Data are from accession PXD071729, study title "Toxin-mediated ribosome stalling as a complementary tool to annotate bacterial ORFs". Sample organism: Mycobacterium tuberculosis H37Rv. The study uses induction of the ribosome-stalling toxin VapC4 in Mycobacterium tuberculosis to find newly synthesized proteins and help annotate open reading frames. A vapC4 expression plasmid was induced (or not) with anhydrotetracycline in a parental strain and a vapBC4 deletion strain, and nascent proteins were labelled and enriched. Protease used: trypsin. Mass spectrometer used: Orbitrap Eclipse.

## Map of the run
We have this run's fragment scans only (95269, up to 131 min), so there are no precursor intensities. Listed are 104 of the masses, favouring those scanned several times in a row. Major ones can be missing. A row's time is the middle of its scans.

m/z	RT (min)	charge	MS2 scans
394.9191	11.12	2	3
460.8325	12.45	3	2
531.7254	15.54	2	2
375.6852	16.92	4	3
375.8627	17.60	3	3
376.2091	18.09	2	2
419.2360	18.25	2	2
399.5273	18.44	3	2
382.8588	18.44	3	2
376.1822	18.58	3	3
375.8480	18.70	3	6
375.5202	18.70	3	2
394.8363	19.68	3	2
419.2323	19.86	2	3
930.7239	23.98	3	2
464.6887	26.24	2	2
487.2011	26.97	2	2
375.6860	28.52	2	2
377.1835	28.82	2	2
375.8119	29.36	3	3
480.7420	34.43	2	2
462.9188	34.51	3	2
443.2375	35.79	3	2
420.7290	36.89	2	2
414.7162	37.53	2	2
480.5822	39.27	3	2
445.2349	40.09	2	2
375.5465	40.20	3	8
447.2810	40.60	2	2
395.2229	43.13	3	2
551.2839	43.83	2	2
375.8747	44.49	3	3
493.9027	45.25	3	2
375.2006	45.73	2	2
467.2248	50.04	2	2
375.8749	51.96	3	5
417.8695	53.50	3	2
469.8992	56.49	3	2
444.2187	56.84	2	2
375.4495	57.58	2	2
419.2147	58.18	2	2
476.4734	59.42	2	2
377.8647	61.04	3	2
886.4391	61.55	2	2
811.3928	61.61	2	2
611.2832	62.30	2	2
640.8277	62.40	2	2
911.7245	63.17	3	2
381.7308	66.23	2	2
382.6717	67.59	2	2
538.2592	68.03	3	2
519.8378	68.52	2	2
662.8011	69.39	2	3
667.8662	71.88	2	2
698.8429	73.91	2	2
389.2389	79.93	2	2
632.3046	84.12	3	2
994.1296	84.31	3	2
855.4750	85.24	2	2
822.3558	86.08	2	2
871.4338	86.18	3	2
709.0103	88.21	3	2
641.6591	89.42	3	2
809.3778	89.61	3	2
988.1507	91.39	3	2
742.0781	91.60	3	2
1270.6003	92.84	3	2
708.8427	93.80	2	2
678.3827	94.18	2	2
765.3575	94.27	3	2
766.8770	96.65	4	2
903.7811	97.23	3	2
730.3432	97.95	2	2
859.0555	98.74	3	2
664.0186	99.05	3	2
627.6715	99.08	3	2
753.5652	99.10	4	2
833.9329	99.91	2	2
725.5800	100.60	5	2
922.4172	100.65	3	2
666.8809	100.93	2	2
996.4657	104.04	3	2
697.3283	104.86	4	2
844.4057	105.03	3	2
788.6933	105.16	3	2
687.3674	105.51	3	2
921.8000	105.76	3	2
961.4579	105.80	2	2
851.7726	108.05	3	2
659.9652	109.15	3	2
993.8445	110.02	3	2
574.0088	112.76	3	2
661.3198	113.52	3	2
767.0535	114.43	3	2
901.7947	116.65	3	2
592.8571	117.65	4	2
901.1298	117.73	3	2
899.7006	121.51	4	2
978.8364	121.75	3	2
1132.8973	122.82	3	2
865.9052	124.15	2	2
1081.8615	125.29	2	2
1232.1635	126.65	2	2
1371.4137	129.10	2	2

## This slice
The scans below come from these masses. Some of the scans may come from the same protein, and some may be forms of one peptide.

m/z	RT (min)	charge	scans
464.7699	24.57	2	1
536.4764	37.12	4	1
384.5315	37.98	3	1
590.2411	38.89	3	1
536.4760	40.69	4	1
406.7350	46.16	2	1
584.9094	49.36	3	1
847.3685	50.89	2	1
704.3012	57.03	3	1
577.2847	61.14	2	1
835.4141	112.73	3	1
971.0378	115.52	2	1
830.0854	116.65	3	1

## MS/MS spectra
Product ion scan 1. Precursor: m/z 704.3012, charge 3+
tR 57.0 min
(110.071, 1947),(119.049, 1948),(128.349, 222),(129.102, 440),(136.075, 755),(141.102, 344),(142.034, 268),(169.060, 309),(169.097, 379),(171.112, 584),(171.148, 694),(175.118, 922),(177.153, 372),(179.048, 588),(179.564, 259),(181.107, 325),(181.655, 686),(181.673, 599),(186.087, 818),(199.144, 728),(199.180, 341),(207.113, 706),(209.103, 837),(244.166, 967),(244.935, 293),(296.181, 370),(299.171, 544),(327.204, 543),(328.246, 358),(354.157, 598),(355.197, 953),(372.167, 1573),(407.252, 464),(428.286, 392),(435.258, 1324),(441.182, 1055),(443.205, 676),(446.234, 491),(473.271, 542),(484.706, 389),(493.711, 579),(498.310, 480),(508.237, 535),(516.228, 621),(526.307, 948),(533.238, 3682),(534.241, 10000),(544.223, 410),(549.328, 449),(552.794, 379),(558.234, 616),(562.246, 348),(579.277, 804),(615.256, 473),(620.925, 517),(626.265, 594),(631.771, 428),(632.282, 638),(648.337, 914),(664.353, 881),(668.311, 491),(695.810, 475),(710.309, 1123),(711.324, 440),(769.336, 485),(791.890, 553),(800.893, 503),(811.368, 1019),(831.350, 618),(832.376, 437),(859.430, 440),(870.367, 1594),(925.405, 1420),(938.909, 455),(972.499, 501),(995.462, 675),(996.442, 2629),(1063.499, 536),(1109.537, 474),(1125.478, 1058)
ID: AYHAMSSTHEANTMAMMAR 99%
From: ESAT-6-like protein EsxH (esxH, P9WNK3)
Peak identities: 175.118 [y1 +R], 508.237 [y4 +MMA], 579.277 [y5 +A], 710.309 [y6 +M], 811.368 [y7 +T], 925.405 [y8 +N], 996.442 [y9 +A], 1125.478 [y10 +E], 631.771 [y11 2+ +H], 769.336 [y14 2+ +SST], 870.367 [y16 2+ +AM], 938.909 [y17 2+ +H], 626.265 [y17 3+], 372.167 [b3 +AYH], 443.205 [b4 +A], 493.711 [b9 2+], 558.234 [b10 2+ +E], 562.246 [y5-NH3], 354.157 [b3-H2O], 831.350 [b8-H2O], 484.706 [b9-H2O 2+], 207.113 [a2], 110.071 [immonium H], 136.075 [immonium Y]

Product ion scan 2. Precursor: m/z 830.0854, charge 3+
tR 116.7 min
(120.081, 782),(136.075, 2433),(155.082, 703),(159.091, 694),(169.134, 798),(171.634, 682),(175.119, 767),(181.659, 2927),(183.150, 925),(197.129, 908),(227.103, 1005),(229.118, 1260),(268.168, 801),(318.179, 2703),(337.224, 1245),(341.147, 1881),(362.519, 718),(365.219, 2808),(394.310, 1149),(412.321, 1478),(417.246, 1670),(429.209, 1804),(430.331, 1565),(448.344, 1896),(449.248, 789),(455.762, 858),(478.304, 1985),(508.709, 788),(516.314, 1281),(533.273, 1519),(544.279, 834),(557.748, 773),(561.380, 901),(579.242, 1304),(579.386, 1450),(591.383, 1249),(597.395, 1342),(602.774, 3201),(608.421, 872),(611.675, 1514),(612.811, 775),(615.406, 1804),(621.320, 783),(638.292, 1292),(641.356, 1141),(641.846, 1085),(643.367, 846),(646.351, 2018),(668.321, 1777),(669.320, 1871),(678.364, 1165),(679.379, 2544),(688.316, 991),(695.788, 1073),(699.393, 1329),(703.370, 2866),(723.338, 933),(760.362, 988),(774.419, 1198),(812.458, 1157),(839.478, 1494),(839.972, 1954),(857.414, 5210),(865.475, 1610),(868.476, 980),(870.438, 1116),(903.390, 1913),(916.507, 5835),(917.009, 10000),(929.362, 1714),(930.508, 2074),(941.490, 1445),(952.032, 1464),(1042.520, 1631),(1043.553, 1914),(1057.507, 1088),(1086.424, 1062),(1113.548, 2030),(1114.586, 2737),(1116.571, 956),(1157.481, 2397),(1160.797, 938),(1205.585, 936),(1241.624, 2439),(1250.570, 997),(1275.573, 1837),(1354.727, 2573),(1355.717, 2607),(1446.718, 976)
ID: GPLTDAEIEMM(+15.99)AVALVGAGEAVATR 70% or GPLTDAEIEM(+15.99)MAVALVGAGEAVATR 20%
The doubt is over which residue is modified.
From: Possible transcriptional regulatory protein (Probably TetR-family) (Rv0238, O53661)
Peak identities, assuming the first: 175.119 [y1 +R], 646.351 [y6], 703.370 [y7 +G], 774.419 [y8 +A], 930.508 [y10 +VG], 155.082 [b2 +GP], 268.168 [b3 +L], 1057.507 [b10], 1275.573 [b12 +M(+15.99)A]
Probable co-eluting peptide: LTPEFVAPVVAYLC(+57.02)TEEC(+57.02)ADNASVYVVGGGK (4+, m/z 829.65): 318.179 [y4], 417.246 [y5], 516.314 [y6], 679.379 [y7]

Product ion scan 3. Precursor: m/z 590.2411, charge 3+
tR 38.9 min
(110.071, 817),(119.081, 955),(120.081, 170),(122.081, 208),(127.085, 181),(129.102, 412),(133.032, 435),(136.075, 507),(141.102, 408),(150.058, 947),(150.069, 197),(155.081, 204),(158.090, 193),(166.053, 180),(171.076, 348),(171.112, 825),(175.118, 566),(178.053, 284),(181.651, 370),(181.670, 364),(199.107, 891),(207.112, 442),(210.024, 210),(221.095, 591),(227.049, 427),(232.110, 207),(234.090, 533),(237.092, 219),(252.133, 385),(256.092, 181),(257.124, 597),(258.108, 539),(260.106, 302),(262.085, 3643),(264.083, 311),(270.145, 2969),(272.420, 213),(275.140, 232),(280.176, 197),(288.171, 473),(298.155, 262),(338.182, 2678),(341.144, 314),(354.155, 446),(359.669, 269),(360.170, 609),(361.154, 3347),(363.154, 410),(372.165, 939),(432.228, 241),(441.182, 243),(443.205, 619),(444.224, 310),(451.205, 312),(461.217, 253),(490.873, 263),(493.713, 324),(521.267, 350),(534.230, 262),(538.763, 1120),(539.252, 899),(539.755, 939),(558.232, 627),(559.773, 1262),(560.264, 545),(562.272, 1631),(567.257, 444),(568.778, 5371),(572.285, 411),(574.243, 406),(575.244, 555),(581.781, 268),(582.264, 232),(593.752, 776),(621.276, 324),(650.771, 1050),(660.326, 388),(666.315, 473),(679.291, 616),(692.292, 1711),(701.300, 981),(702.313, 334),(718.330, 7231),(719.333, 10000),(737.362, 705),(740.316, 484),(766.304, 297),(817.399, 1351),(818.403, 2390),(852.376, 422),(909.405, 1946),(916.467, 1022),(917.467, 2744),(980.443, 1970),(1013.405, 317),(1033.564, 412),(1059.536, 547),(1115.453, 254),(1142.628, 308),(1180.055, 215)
Relative to scan 1, this peptide measures about 342.18 Da lighter. The peaks in common include that scan's b3, b4, b9 2+ and b10 2+.
ID: AYHAMSSTHEANTM(+15.99)AM 90%
From: ESAT-6-like protein EsxH (esxH, P9WNK3)
Peak identities: 150.058 [y1 +M], 221.095 [y2 +A], 372.165 [b3 +AYH], 443.205 [b4 +A], 574.243 [b5 +M], 493.713 [b9 2+], 1115.453 [b10 +E], 558.232 [b10 2+], 593.752 [b11 2+ +A], 650.771 [b12 2+ +N], 701.300 [b13 2+ +T], 354.155 [b3-H2O], 692.292 [b13-H2O 2+], 766.304 [b14-NH3 2+], 207.112 [a2], 110.071 [immonium H], 136.075 [immonium Y]

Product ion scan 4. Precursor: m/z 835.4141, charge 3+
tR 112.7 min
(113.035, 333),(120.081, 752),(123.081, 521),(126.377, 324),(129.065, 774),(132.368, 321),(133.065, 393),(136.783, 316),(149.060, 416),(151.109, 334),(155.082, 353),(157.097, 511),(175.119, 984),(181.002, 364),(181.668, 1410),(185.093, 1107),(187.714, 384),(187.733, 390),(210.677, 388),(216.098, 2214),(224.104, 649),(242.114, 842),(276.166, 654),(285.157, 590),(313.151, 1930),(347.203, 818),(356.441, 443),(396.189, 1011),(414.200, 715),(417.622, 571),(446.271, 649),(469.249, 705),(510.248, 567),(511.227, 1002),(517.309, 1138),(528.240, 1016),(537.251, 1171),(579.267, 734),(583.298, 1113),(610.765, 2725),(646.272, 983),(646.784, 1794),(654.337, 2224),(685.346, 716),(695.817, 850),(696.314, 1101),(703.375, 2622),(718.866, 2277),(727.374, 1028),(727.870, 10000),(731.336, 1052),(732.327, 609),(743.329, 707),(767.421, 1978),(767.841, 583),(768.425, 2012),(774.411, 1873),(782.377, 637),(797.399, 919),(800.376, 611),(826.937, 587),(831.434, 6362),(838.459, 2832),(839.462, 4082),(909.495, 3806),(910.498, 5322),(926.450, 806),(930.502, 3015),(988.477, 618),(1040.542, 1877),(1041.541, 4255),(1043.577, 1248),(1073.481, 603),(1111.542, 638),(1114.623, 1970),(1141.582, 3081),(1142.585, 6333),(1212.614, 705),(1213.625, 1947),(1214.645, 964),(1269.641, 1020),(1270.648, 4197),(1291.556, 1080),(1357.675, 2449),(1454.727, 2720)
ID: GPLTDAEIEM(+15.99)M(+15.99)AVALVGAGEAVATR 98%
From: Possible transcriptional regulatory protein (Probably TetR-family) (Rv0238, O53661)
Peak identities: 175.119 [y1 +R], 276.166 [y2 +T], 347.203 [y3 +A], 446.271 [y4 +V], 517.309 [y5 +A], 703.375 [y7 +GE], 774.411 [y8 +A], 831.434 [y9 +G], 930.502 [y10 +V], 1043.577 [y11 +L], 1114.623 [y12 +A], 155.082 [b2 +GP], 797.399 [b8], 926.450 [b9 +E], 1073.481 [b10 +M(+15.99)], 1291.556 [b12 +M(+15.99)A]
Probable co-eluting peptide: TNPSGATMAALANFFR (2+, m/z 834.91): 216.098 [b2], 313.151 [b3], 528.240 [b6], 583.298 [y4], 654.337 [y5], 767.421 [y6], 838.459 [y7], 909.495 [y8], 1141.582 [y10], 1212.614 [y11], 1269.641 [y12]

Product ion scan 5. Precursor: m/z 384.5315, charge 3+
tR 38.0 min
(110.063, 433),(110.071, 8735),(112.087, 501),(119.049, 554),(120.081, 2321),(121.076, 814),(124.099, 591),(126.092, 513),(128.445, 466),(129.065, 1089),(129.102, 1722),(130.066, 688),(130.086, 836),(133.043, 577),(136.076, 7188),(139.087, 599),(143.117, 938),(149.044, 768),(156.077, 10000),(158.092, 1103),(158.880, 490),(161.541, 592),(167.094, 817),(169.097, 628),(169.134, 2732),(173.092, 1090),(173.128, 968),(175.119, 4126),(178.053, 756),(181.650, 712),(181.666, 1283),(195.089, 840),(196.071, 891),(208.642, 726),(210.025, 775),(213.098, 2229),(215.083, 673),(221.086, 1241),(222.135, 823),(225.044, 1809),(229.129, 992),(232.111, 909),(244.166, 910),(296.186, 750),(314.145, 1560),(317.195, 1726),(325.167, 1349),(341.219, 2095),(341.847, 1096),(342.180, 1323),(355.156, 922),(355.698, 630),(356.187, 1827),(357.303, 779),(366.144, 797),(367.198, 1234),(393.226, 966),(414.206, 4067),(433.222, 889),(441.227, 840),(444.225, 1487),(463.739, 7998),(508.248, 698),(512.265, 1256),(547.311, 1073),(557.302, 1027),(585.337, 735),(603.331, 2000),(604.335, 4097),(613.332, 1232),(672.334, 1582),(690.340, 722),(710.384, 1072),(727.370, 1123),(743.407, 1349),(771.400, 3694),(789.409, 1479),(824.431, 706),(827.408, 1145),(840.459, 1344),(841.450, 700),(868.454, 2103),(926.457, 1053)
ID: GAPVDRLETGH 99%
From: Possible transcriptional regulatory protein (Probably TetR-family) (Rv0238, O53661)
Peak identities: 156.077 [y1 +H], 213.098 [y2 +G], 314.145 [y3 +T], 827.408 [y7], 414.206 [y7 2+], 926.457 [y8 +V], 463.739 [y8 2+], 512.265 [y9 2+ +P], 341.847 [y9 3+], 129.065 [b2 +GA], 195.089 [y2-H2O], 710.384 [PVDRLE internal], 110.071 [immonium H], 112.087 [immonium R-NH3], 342.180 [y9 3+ M+1]

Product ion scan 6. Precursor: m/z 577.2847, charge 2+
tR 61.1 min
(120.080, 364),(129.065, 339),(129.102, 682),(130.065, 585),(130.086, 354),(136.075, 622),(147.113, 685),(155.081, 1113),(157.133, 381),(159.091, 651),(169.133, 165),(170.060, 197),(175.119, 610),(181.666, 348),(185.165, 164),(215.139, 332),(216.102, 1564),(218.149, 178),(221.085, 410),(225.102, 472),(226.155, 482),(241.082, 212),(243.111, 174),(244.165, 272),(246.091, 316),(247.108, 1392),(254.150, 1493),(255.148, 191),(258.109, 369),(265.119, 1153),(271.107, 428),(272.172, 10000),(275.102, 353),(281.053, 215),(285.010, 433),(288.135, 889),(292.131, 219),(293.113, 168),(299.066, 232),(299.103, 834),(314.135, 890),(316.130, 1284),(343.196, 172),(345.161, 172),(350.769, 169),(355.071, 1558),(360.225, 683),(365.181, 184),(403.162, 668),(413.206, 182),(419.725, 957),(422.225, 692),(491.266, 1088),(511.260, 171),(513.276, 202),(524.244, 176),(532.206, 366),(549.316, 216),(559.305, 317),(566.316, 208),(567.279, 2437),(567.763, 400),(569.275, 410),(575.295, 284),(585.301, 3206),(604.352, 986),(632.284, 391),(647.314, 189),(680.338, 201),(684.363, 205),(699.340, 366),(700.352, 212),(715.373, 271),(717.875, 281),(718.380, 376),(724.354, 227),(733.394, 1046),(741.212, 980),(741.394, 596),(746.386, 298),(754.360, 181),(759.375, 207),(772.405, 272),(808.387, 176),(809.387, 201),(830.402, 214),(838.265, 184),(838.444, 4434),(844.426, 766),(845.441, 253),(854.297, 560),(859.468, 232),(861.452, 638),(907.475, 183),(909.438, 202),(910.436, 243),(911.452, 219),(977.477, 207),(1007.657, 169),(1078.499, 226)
ID: WEPGVPTDPR 85%
From: Glutathione S-transferase domain-containing protein (Rv2705c, O07206)
Peak identities: 175.119 [y1 +R], 272.172 [y2 +P], 585.301 [y5 +PTD], 684.363 [y6 +V], 741.394 [y7 +G], 838.444 [y8 +P], 419.725 [y8 2+], 316.130 [b2 +WE], 569.275 [b5 +PGV], 255.148 [y2-NH3], 288.135 [a2], 155.081 [PG internal], 254.150 [PGV internal], 314.135 [PTD internal], 413.206 [VPTD internal], 567.279 [PGVPTD internal], 159.091 [immonium W]

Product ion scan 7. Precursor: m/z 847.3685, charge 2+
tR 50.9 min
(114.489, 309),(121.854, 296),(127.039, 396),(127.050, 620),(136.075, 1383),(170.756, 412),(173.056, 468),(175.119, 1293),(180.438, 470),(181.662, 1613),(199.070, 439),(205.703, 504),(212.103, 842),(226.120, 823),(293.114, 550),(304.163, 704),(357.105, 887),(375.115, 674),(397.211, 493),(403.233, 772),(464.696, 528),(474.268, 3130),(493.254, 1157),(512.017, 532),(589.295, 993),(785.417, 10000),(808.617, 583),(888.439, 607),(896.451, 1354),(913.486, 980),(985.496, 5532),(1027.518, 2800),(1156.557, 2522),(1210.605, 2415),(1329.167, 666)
ID: GDSDYENQPVDAVER 99%
From: Uncharacterized protein (Rv2809, I6YEF3)
Peak identities: 175.119 [y1 +R], 304.163 [y2 +E], 403.233 [y3 +V], 474.268 [y4 +A], 589.295 [y5 +D], 785.417 [y7 +PV], 1027.518 [y9 +NQ], 1156.557 [y10 +E], 173.056 [b2 +GD], 375.115 [b4 +SD], 896.451 [y8-NH3], 357.105 [b4-H2O], 226.120 [QP internal], 293.114 [YE internal], 136.075 [immonium Y]

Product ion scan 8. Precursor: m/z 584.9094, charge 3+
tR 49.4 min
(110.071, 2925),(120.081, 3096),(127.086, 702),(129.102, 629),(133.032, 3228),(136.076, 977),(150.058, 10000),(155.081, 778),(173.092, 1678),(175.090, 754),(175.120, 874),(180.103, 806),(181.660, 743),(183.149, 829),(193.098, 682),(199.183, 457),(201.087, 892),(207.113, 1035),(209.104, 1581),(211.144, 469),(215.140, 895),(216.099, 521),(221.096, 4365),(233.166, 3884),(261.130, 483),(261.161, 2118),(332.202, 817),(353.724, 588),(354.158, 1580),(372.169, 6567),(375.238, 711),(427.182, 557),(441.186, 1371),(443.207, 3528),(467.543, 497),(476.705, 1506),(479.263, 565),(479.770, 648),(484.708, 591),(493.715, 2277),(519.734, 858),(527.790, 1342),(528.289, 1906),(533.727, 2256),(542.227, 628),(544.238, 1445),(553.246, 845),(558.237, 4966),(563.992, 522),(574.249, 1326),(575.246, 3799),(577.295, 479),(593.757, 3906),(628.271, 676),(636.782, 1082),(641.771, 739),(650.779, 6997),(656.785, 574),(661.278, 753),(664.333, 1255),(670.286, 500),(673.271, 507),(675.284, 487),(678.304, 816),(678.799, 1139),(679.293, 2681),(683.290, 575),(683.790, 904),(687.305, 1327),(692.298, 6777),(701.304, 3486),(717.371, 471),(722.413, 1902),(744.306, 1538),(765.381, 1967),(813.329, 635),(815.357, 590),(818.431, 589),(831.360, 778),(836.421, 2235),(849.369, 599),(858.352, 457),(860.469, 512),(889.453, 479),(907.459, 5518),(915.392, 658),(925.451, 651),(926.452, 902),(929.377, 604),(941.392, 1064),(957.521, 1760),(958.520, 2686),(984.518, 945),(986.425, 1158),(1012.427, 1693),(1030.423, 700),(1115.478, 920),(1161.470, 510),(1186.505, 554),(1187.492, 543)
Relative to scan 3, this peptide measures about 16.00 Da lighter. Recurring here: that scan's b5, b9 2+, b10 2+, b11 2+, b12 2+, b13 2+, y1 and y2.
ID: AYHAMSSTHEANTMAM 99%
From: ESAT-6-like protein EsxH (esxH, P9WNK3)
Peak identities: 150.058 [y1 +M], 221.096 [y2 +A], 372.169 [b3 +AYH], 443.207 [b4 +A], 574.249 [b5 +M], 661.278 [b6 +S], 849.369 [b8 +ST], 986.425 [b9 +H], 493.715 [b9 2+], 558.237 [b10 2+ +E], 1186.505 [b11 +A], 593.757 [b11 2+], 650.779 [b12 2+ +N], 701.304 [b13 2+ +T], 1161.470 [y11-H2O], 354.158 [b3-H2O], 831.360 [b8-H2O], 484.708 [b9-H2O 2+], 641.771 [b12-H2O 2+], 692.298 [b13-H2O 2+], 207.113 [a2], 173.092 [EA-CO internal], 201.087 [EA internal], 209.104 [HA internal], 216.099 [NT internal], 427.182 [HAMS internal], 110.071 [immonium H], 136.076 [immonium Y]

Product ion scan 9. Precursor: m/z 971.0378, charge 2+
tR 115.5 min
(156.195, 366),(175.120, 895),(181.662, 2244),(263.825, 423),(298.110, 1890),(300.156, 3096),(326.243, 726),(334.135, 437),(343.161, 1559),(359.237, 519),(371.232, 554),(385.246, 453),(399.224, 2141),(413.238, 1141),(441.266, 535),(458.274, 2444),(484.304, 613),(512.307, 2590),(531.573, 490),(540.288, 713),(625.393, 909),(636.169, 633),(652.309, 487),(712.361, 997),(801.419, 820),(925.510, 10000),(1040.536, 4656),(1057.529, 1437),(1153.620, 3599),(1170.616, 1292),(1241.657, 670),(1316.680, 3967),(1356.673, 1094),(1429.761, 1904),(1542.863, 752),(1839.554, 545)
ID: ADLVLLYIDPAALDSPVR 99%
From: Glutathione S-transferase domain-containing protein (Rv2705c, O07206)
Peak identities: 175.120 [y1 +R], 458.274 [y4 +SPV], 925.510 [y9], 1040.536 [y10 +D], 1153.620 [y11 +I], 1316.680 [y12 +Y], 1429.761 [y13 +L], 1542.863 [y14 +L], 300.156 [b3 +ADL], 399.224 [b4 +V], 512.307 [b5 +L], 625.393 [b6 +L], 371.232 [a4], 326.243 [LVL internal]

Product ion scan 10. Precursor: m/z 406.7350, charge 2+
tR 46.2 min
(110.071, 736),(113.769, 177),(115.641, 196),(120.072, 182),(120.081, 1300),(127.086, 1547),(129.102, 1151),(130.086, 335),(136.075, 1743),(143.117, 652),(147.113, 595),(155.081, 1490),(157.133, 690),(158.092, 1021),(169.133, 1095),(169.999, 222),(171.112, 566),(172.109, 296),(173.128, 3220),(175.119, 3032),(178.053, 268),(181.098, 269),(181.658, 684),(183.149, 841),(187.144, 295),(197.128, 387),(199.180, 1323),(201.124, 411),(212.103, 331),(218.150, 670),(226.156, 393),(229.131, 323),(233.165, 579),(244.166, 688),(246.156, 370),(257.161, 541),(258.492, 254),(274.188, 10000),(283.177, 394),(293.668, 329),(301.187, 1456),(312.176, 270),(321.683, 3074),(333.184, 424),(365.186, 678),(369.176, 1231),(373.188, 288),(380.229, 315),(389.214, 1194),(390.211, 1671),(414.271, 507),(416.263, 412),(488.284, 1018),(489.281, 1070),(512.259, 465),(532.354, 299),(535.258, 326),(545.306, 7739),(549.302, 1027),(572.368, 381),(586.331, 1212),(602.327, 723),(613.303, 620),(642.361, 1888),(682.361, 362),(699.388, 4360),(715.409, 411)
ID: LGPGVDVR 99%
From: Uncharacterized protein (Rv2809, I6YEF3)
Peak identities: 175.119 [y1 +R], 274.188 [y2 +V], 389.214 [y3 +D], 488.284 [y4 +V], 545.306 [y5 +G], 642.361 [y6 +P], 321.683 [y6 2+], 699.388 [y7 +G], 171.112 [b2 +LG], 158.092 [y1-NH3], 257.161 [y2-NH3], 682.361 [y7-NH3], 143.117 [a2], 127.086 [GP-CO internal], 155.081 [GP internal], 212.103 [GPG internal], 369.176 [PGVD internal]

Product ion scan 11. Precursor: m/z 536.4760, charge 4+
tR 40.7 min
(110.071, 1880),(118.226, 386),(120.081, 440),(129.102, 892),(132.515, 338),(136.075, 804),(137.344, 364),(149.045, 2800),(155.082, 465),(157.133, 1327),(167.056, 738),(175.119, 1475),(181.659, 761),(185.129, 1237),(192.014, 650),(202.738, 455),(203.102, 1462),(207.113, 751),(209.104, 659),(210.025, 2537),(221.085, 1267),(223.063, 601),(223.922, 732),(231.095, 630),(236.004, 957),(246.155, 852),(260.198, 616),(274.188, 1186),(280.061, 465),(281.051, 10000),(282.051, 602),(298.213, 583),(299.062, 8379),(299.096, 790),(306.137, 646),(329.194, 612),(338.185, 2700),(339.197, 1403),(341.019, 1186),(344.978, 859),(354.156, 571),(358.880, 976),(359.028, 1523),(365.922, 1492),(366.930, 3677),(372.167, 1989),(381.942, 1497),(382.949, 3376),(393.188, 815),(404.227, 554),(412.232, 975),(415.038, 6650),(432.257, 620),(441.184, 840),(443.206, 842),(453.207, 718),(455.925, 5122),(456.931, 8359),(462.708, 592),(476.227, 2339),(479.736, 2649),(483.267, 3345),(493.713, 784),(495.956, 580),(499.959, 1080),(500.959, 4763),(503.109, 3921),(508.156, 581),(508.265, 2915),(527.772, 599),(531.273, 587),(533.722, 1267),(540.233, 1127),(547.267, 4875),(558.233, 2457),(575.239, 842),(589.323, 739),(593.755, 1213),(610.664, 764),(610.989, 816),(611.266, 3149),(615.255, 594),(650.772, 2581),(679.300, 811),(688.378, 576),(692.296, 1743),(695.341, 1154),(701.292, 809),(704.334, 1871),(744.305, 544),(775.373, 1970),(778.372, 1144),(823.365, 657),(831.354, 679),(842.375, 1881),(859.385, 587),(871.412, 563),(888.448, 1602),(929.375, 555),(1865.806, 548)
Compared with scan 1, the neutral mass is about 31.99 Da heavier. Shared peaks include scan 1's b3, b4, b9 2+, b10 2+ and y1. Shifted by that mass: that scan's y4 to 540.233, y5 to 611.266.
ID: AYHAMSSTHEANTMAM(+15.99)M(+15.99)AR 99%
From: ESAT-6-like protein EsxH (esxH, P9WNK3)
Peak identities: 175.119 [y1 +R], 246.155 [y2 +A], 393.188 [y3 +M(+15.99)], 540.233 [y4 +M(+15.99)], 611.266 [y5 +A], 306.137 [y5 2+], 372.167 [b3 +AYH], 443.206 [b4 +A], 493.713 [b9 2+], 558.233 [b10 2+ +E], 593.755 [b11 2+ +A], 650.772 [b12 2+ +N], 701.292 [b13 2+ +T], 329.194 [y3-CH4SO], 476.227 [y4-CH4SO], 547.267 [y5-CH4SO], 354.156 [b3-H2O], 831.354 [b8-H2O], 692.296 [b13-H2O 2+], 207.113 [a2], 110.071 [immonium H], 136.075 [immonium Y]
Probable co-eluting peptide: ALLANGEAGTR (2+, m/z 536.79): 185.129 [b2], 298.213 [b3], 404.227 [y4], 704.334 [y7], 775.373 [y8]

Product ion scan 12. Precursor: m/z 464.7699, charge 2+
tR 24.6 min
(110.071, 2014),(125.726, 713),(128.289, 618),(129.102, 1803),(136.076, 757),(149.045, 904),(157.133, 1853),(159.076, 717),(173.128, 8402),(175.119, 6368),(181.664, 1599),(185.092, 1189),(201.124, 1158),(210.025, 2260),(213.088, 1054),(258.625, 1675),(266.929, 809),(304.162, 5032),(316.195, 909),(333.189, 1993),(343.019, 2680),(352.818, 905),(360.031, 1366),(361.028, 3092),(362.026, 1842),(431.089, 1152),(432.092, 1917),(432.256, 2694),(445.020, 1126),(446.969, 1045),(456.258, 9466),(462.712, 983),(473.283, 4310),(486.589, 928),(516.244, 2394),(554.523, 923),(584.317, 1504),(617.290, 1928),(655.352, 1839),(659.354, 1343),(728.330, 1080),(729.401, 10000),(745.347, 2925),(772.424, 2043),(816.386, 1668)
ID: RLADQAVR 99%
From: Uncharacterized protein (Rv2809, I6YEF3)
Peak identities: 175.119 [y1 +R], 473.283 [y4 +QAV], 659.354 [y6 +AD], 772.424 [y7 +L], 456.258 [b4], 584.317 [b5 +Q], 655.352 [b6 +A]
Probable co-eluting peptide: LAQTPDER (2+, m/z 465.24): 304.162 [y2], 516.244 [y4], 617.290 [y5], 745.347 [y6], 816.386 [y7]

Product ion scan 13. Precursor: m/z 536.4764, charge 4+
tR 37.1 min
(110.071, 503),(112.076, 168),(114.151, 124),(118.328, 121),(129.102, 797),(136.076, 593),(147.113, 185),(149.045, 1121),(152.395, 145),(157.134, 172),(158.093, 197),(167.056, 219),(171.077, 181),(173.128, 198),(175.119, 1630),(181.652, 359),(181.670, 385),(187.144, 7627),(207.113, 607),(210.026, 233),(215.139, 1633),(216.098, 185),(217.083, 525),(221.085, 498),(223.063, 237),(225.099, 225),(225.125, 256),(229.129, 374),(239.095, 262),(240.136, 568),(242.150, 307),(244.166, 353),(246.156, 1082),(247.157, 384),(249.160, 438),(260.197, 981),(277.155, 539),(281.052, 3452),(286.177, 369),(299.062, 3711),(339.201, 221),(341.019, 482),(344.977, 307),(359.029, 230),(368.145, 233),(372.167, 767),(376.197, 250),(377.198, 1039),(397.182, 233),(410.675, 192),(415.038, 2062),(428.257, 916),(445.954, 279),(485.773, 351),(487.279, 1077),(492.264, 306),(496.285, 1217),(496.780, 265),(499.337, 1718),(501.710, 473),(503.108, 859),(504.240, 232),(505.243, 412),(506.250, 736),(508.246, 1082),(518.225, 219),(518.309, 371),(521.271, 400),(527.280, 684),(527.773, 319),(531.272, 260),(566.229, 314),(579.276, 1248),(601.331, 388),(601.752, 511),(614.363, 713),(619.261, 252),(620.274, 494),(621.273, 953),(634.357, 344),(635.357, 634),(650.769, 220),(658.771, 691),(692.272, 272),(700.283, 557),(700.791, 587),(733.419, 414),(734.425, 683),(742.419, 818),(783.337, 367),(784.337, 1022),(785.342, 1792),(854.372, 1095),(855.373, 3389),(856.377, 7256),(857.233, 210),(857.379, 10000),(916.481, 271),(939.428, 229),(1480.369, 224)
The same precursor as scan 11, but 4 min earlier. A modification may sit on another residue here, which would move the fragments between the two sites. Shared peaks include scan 11's b3, y1 and y2.
ID: AYHAM(+15.99)SSTHEANTM(+15.99)AMMAR 90%
From: ESAT-6-like protein EsxH (esxH, P9WNK3)
Peak identities: 175.119 [y1 +R], 246.156 [y2 +A], 377.198 [y3 +M], 579.276 [y5 +AM], 372.167 [b3 +AYH], 501.710 [b9 2+], 566.229 [b10 2+ +E], 601.752 [b11 2+ +A], 658.771 [b12 2+ +N], 158.093 [y1-NH3], 229.129 [y2-NH3], 700.283 [b13-H2O 2+], 207.113 [a2], 110.071 [immonium H], 136.076 [immonium Y], 700.791 [b13-H2O 2+ M+1]

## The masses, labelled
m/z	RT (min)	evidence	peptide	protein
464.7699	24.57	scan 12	RLADQAVR	Uncharacterized protein (I6YEF3)
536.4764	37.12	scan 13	AYHAM(+15.99)SSTHEANTM(+15.99)AMMAR	esxH
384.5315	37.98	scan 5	GAPVDRLETGH	Possible transcriptional regulatory protein (Probably TetR-family) (O53661)
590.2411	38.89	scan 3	AYHAMSSTHEANTM(+15.99)AM	esxH
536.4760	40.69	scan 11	AYHAMSSTHEANTMAM(+15.99)M(+15.99)AR	esxH
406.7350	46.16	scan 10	LGPGVDVR	Uncharacterized protein (I6YEF3)
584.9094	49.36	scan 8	AYHAMSSTHEANTMAM	esxH
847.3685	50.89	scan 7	GDSDYENQPVDAVER	Uncharacterized protein (I6YEF3)
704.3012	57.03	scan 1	AYHAMSSTHEANTMAMMAR	esxH
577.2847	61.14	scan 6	WEPGVPTDPR	Glutathione S-transferase domain-containing protein (O07206)
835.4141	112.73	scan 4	GPLTDAEIEM(+15.99)M(+15.99)AVALVGAGEAVATR	Possible transcriptional regulatory protein (Probably TetR-family) (O53661)
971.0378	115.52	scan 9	ADLVLLYIDPAALDSPVR	Glutathione S-transferase domain-containing protein (O07206)
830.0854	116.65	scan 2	GPLTDAEIEMM(+15.99)AVALVGAGEAVATR (site uncertain)	Possible transcriptional regulatory protein (Probably TetR-family) (O53661)

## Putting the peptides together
- Scans 1, 3, 8, 11 and 13: 2 peptides of ESAT-6-like protein EsxH (esxH, P9WNK3). These scans cover residues 68-86 of its 96 residues.
- Scans 2, 4 and 5: 2 peptides of Possible transcriptional regulatory protein (Probably TetR-family) (Rv0238, O53661). These scans cover residues 145-169 and 194-204 of its 204 residues.
- Scans 6 and 9: 2 peptides of Glutathione S-transferase domain-containing protein (Rv2705c, O07206). These scans cover residues 58-85 of its 129 residues.
- Scans 7, 10 and 12: 3 peptides of Uncharacterized protein (Rv2809, I6YEF3). These scans cover residues 51-65, 69-76 and 88-95 of its 103 residues.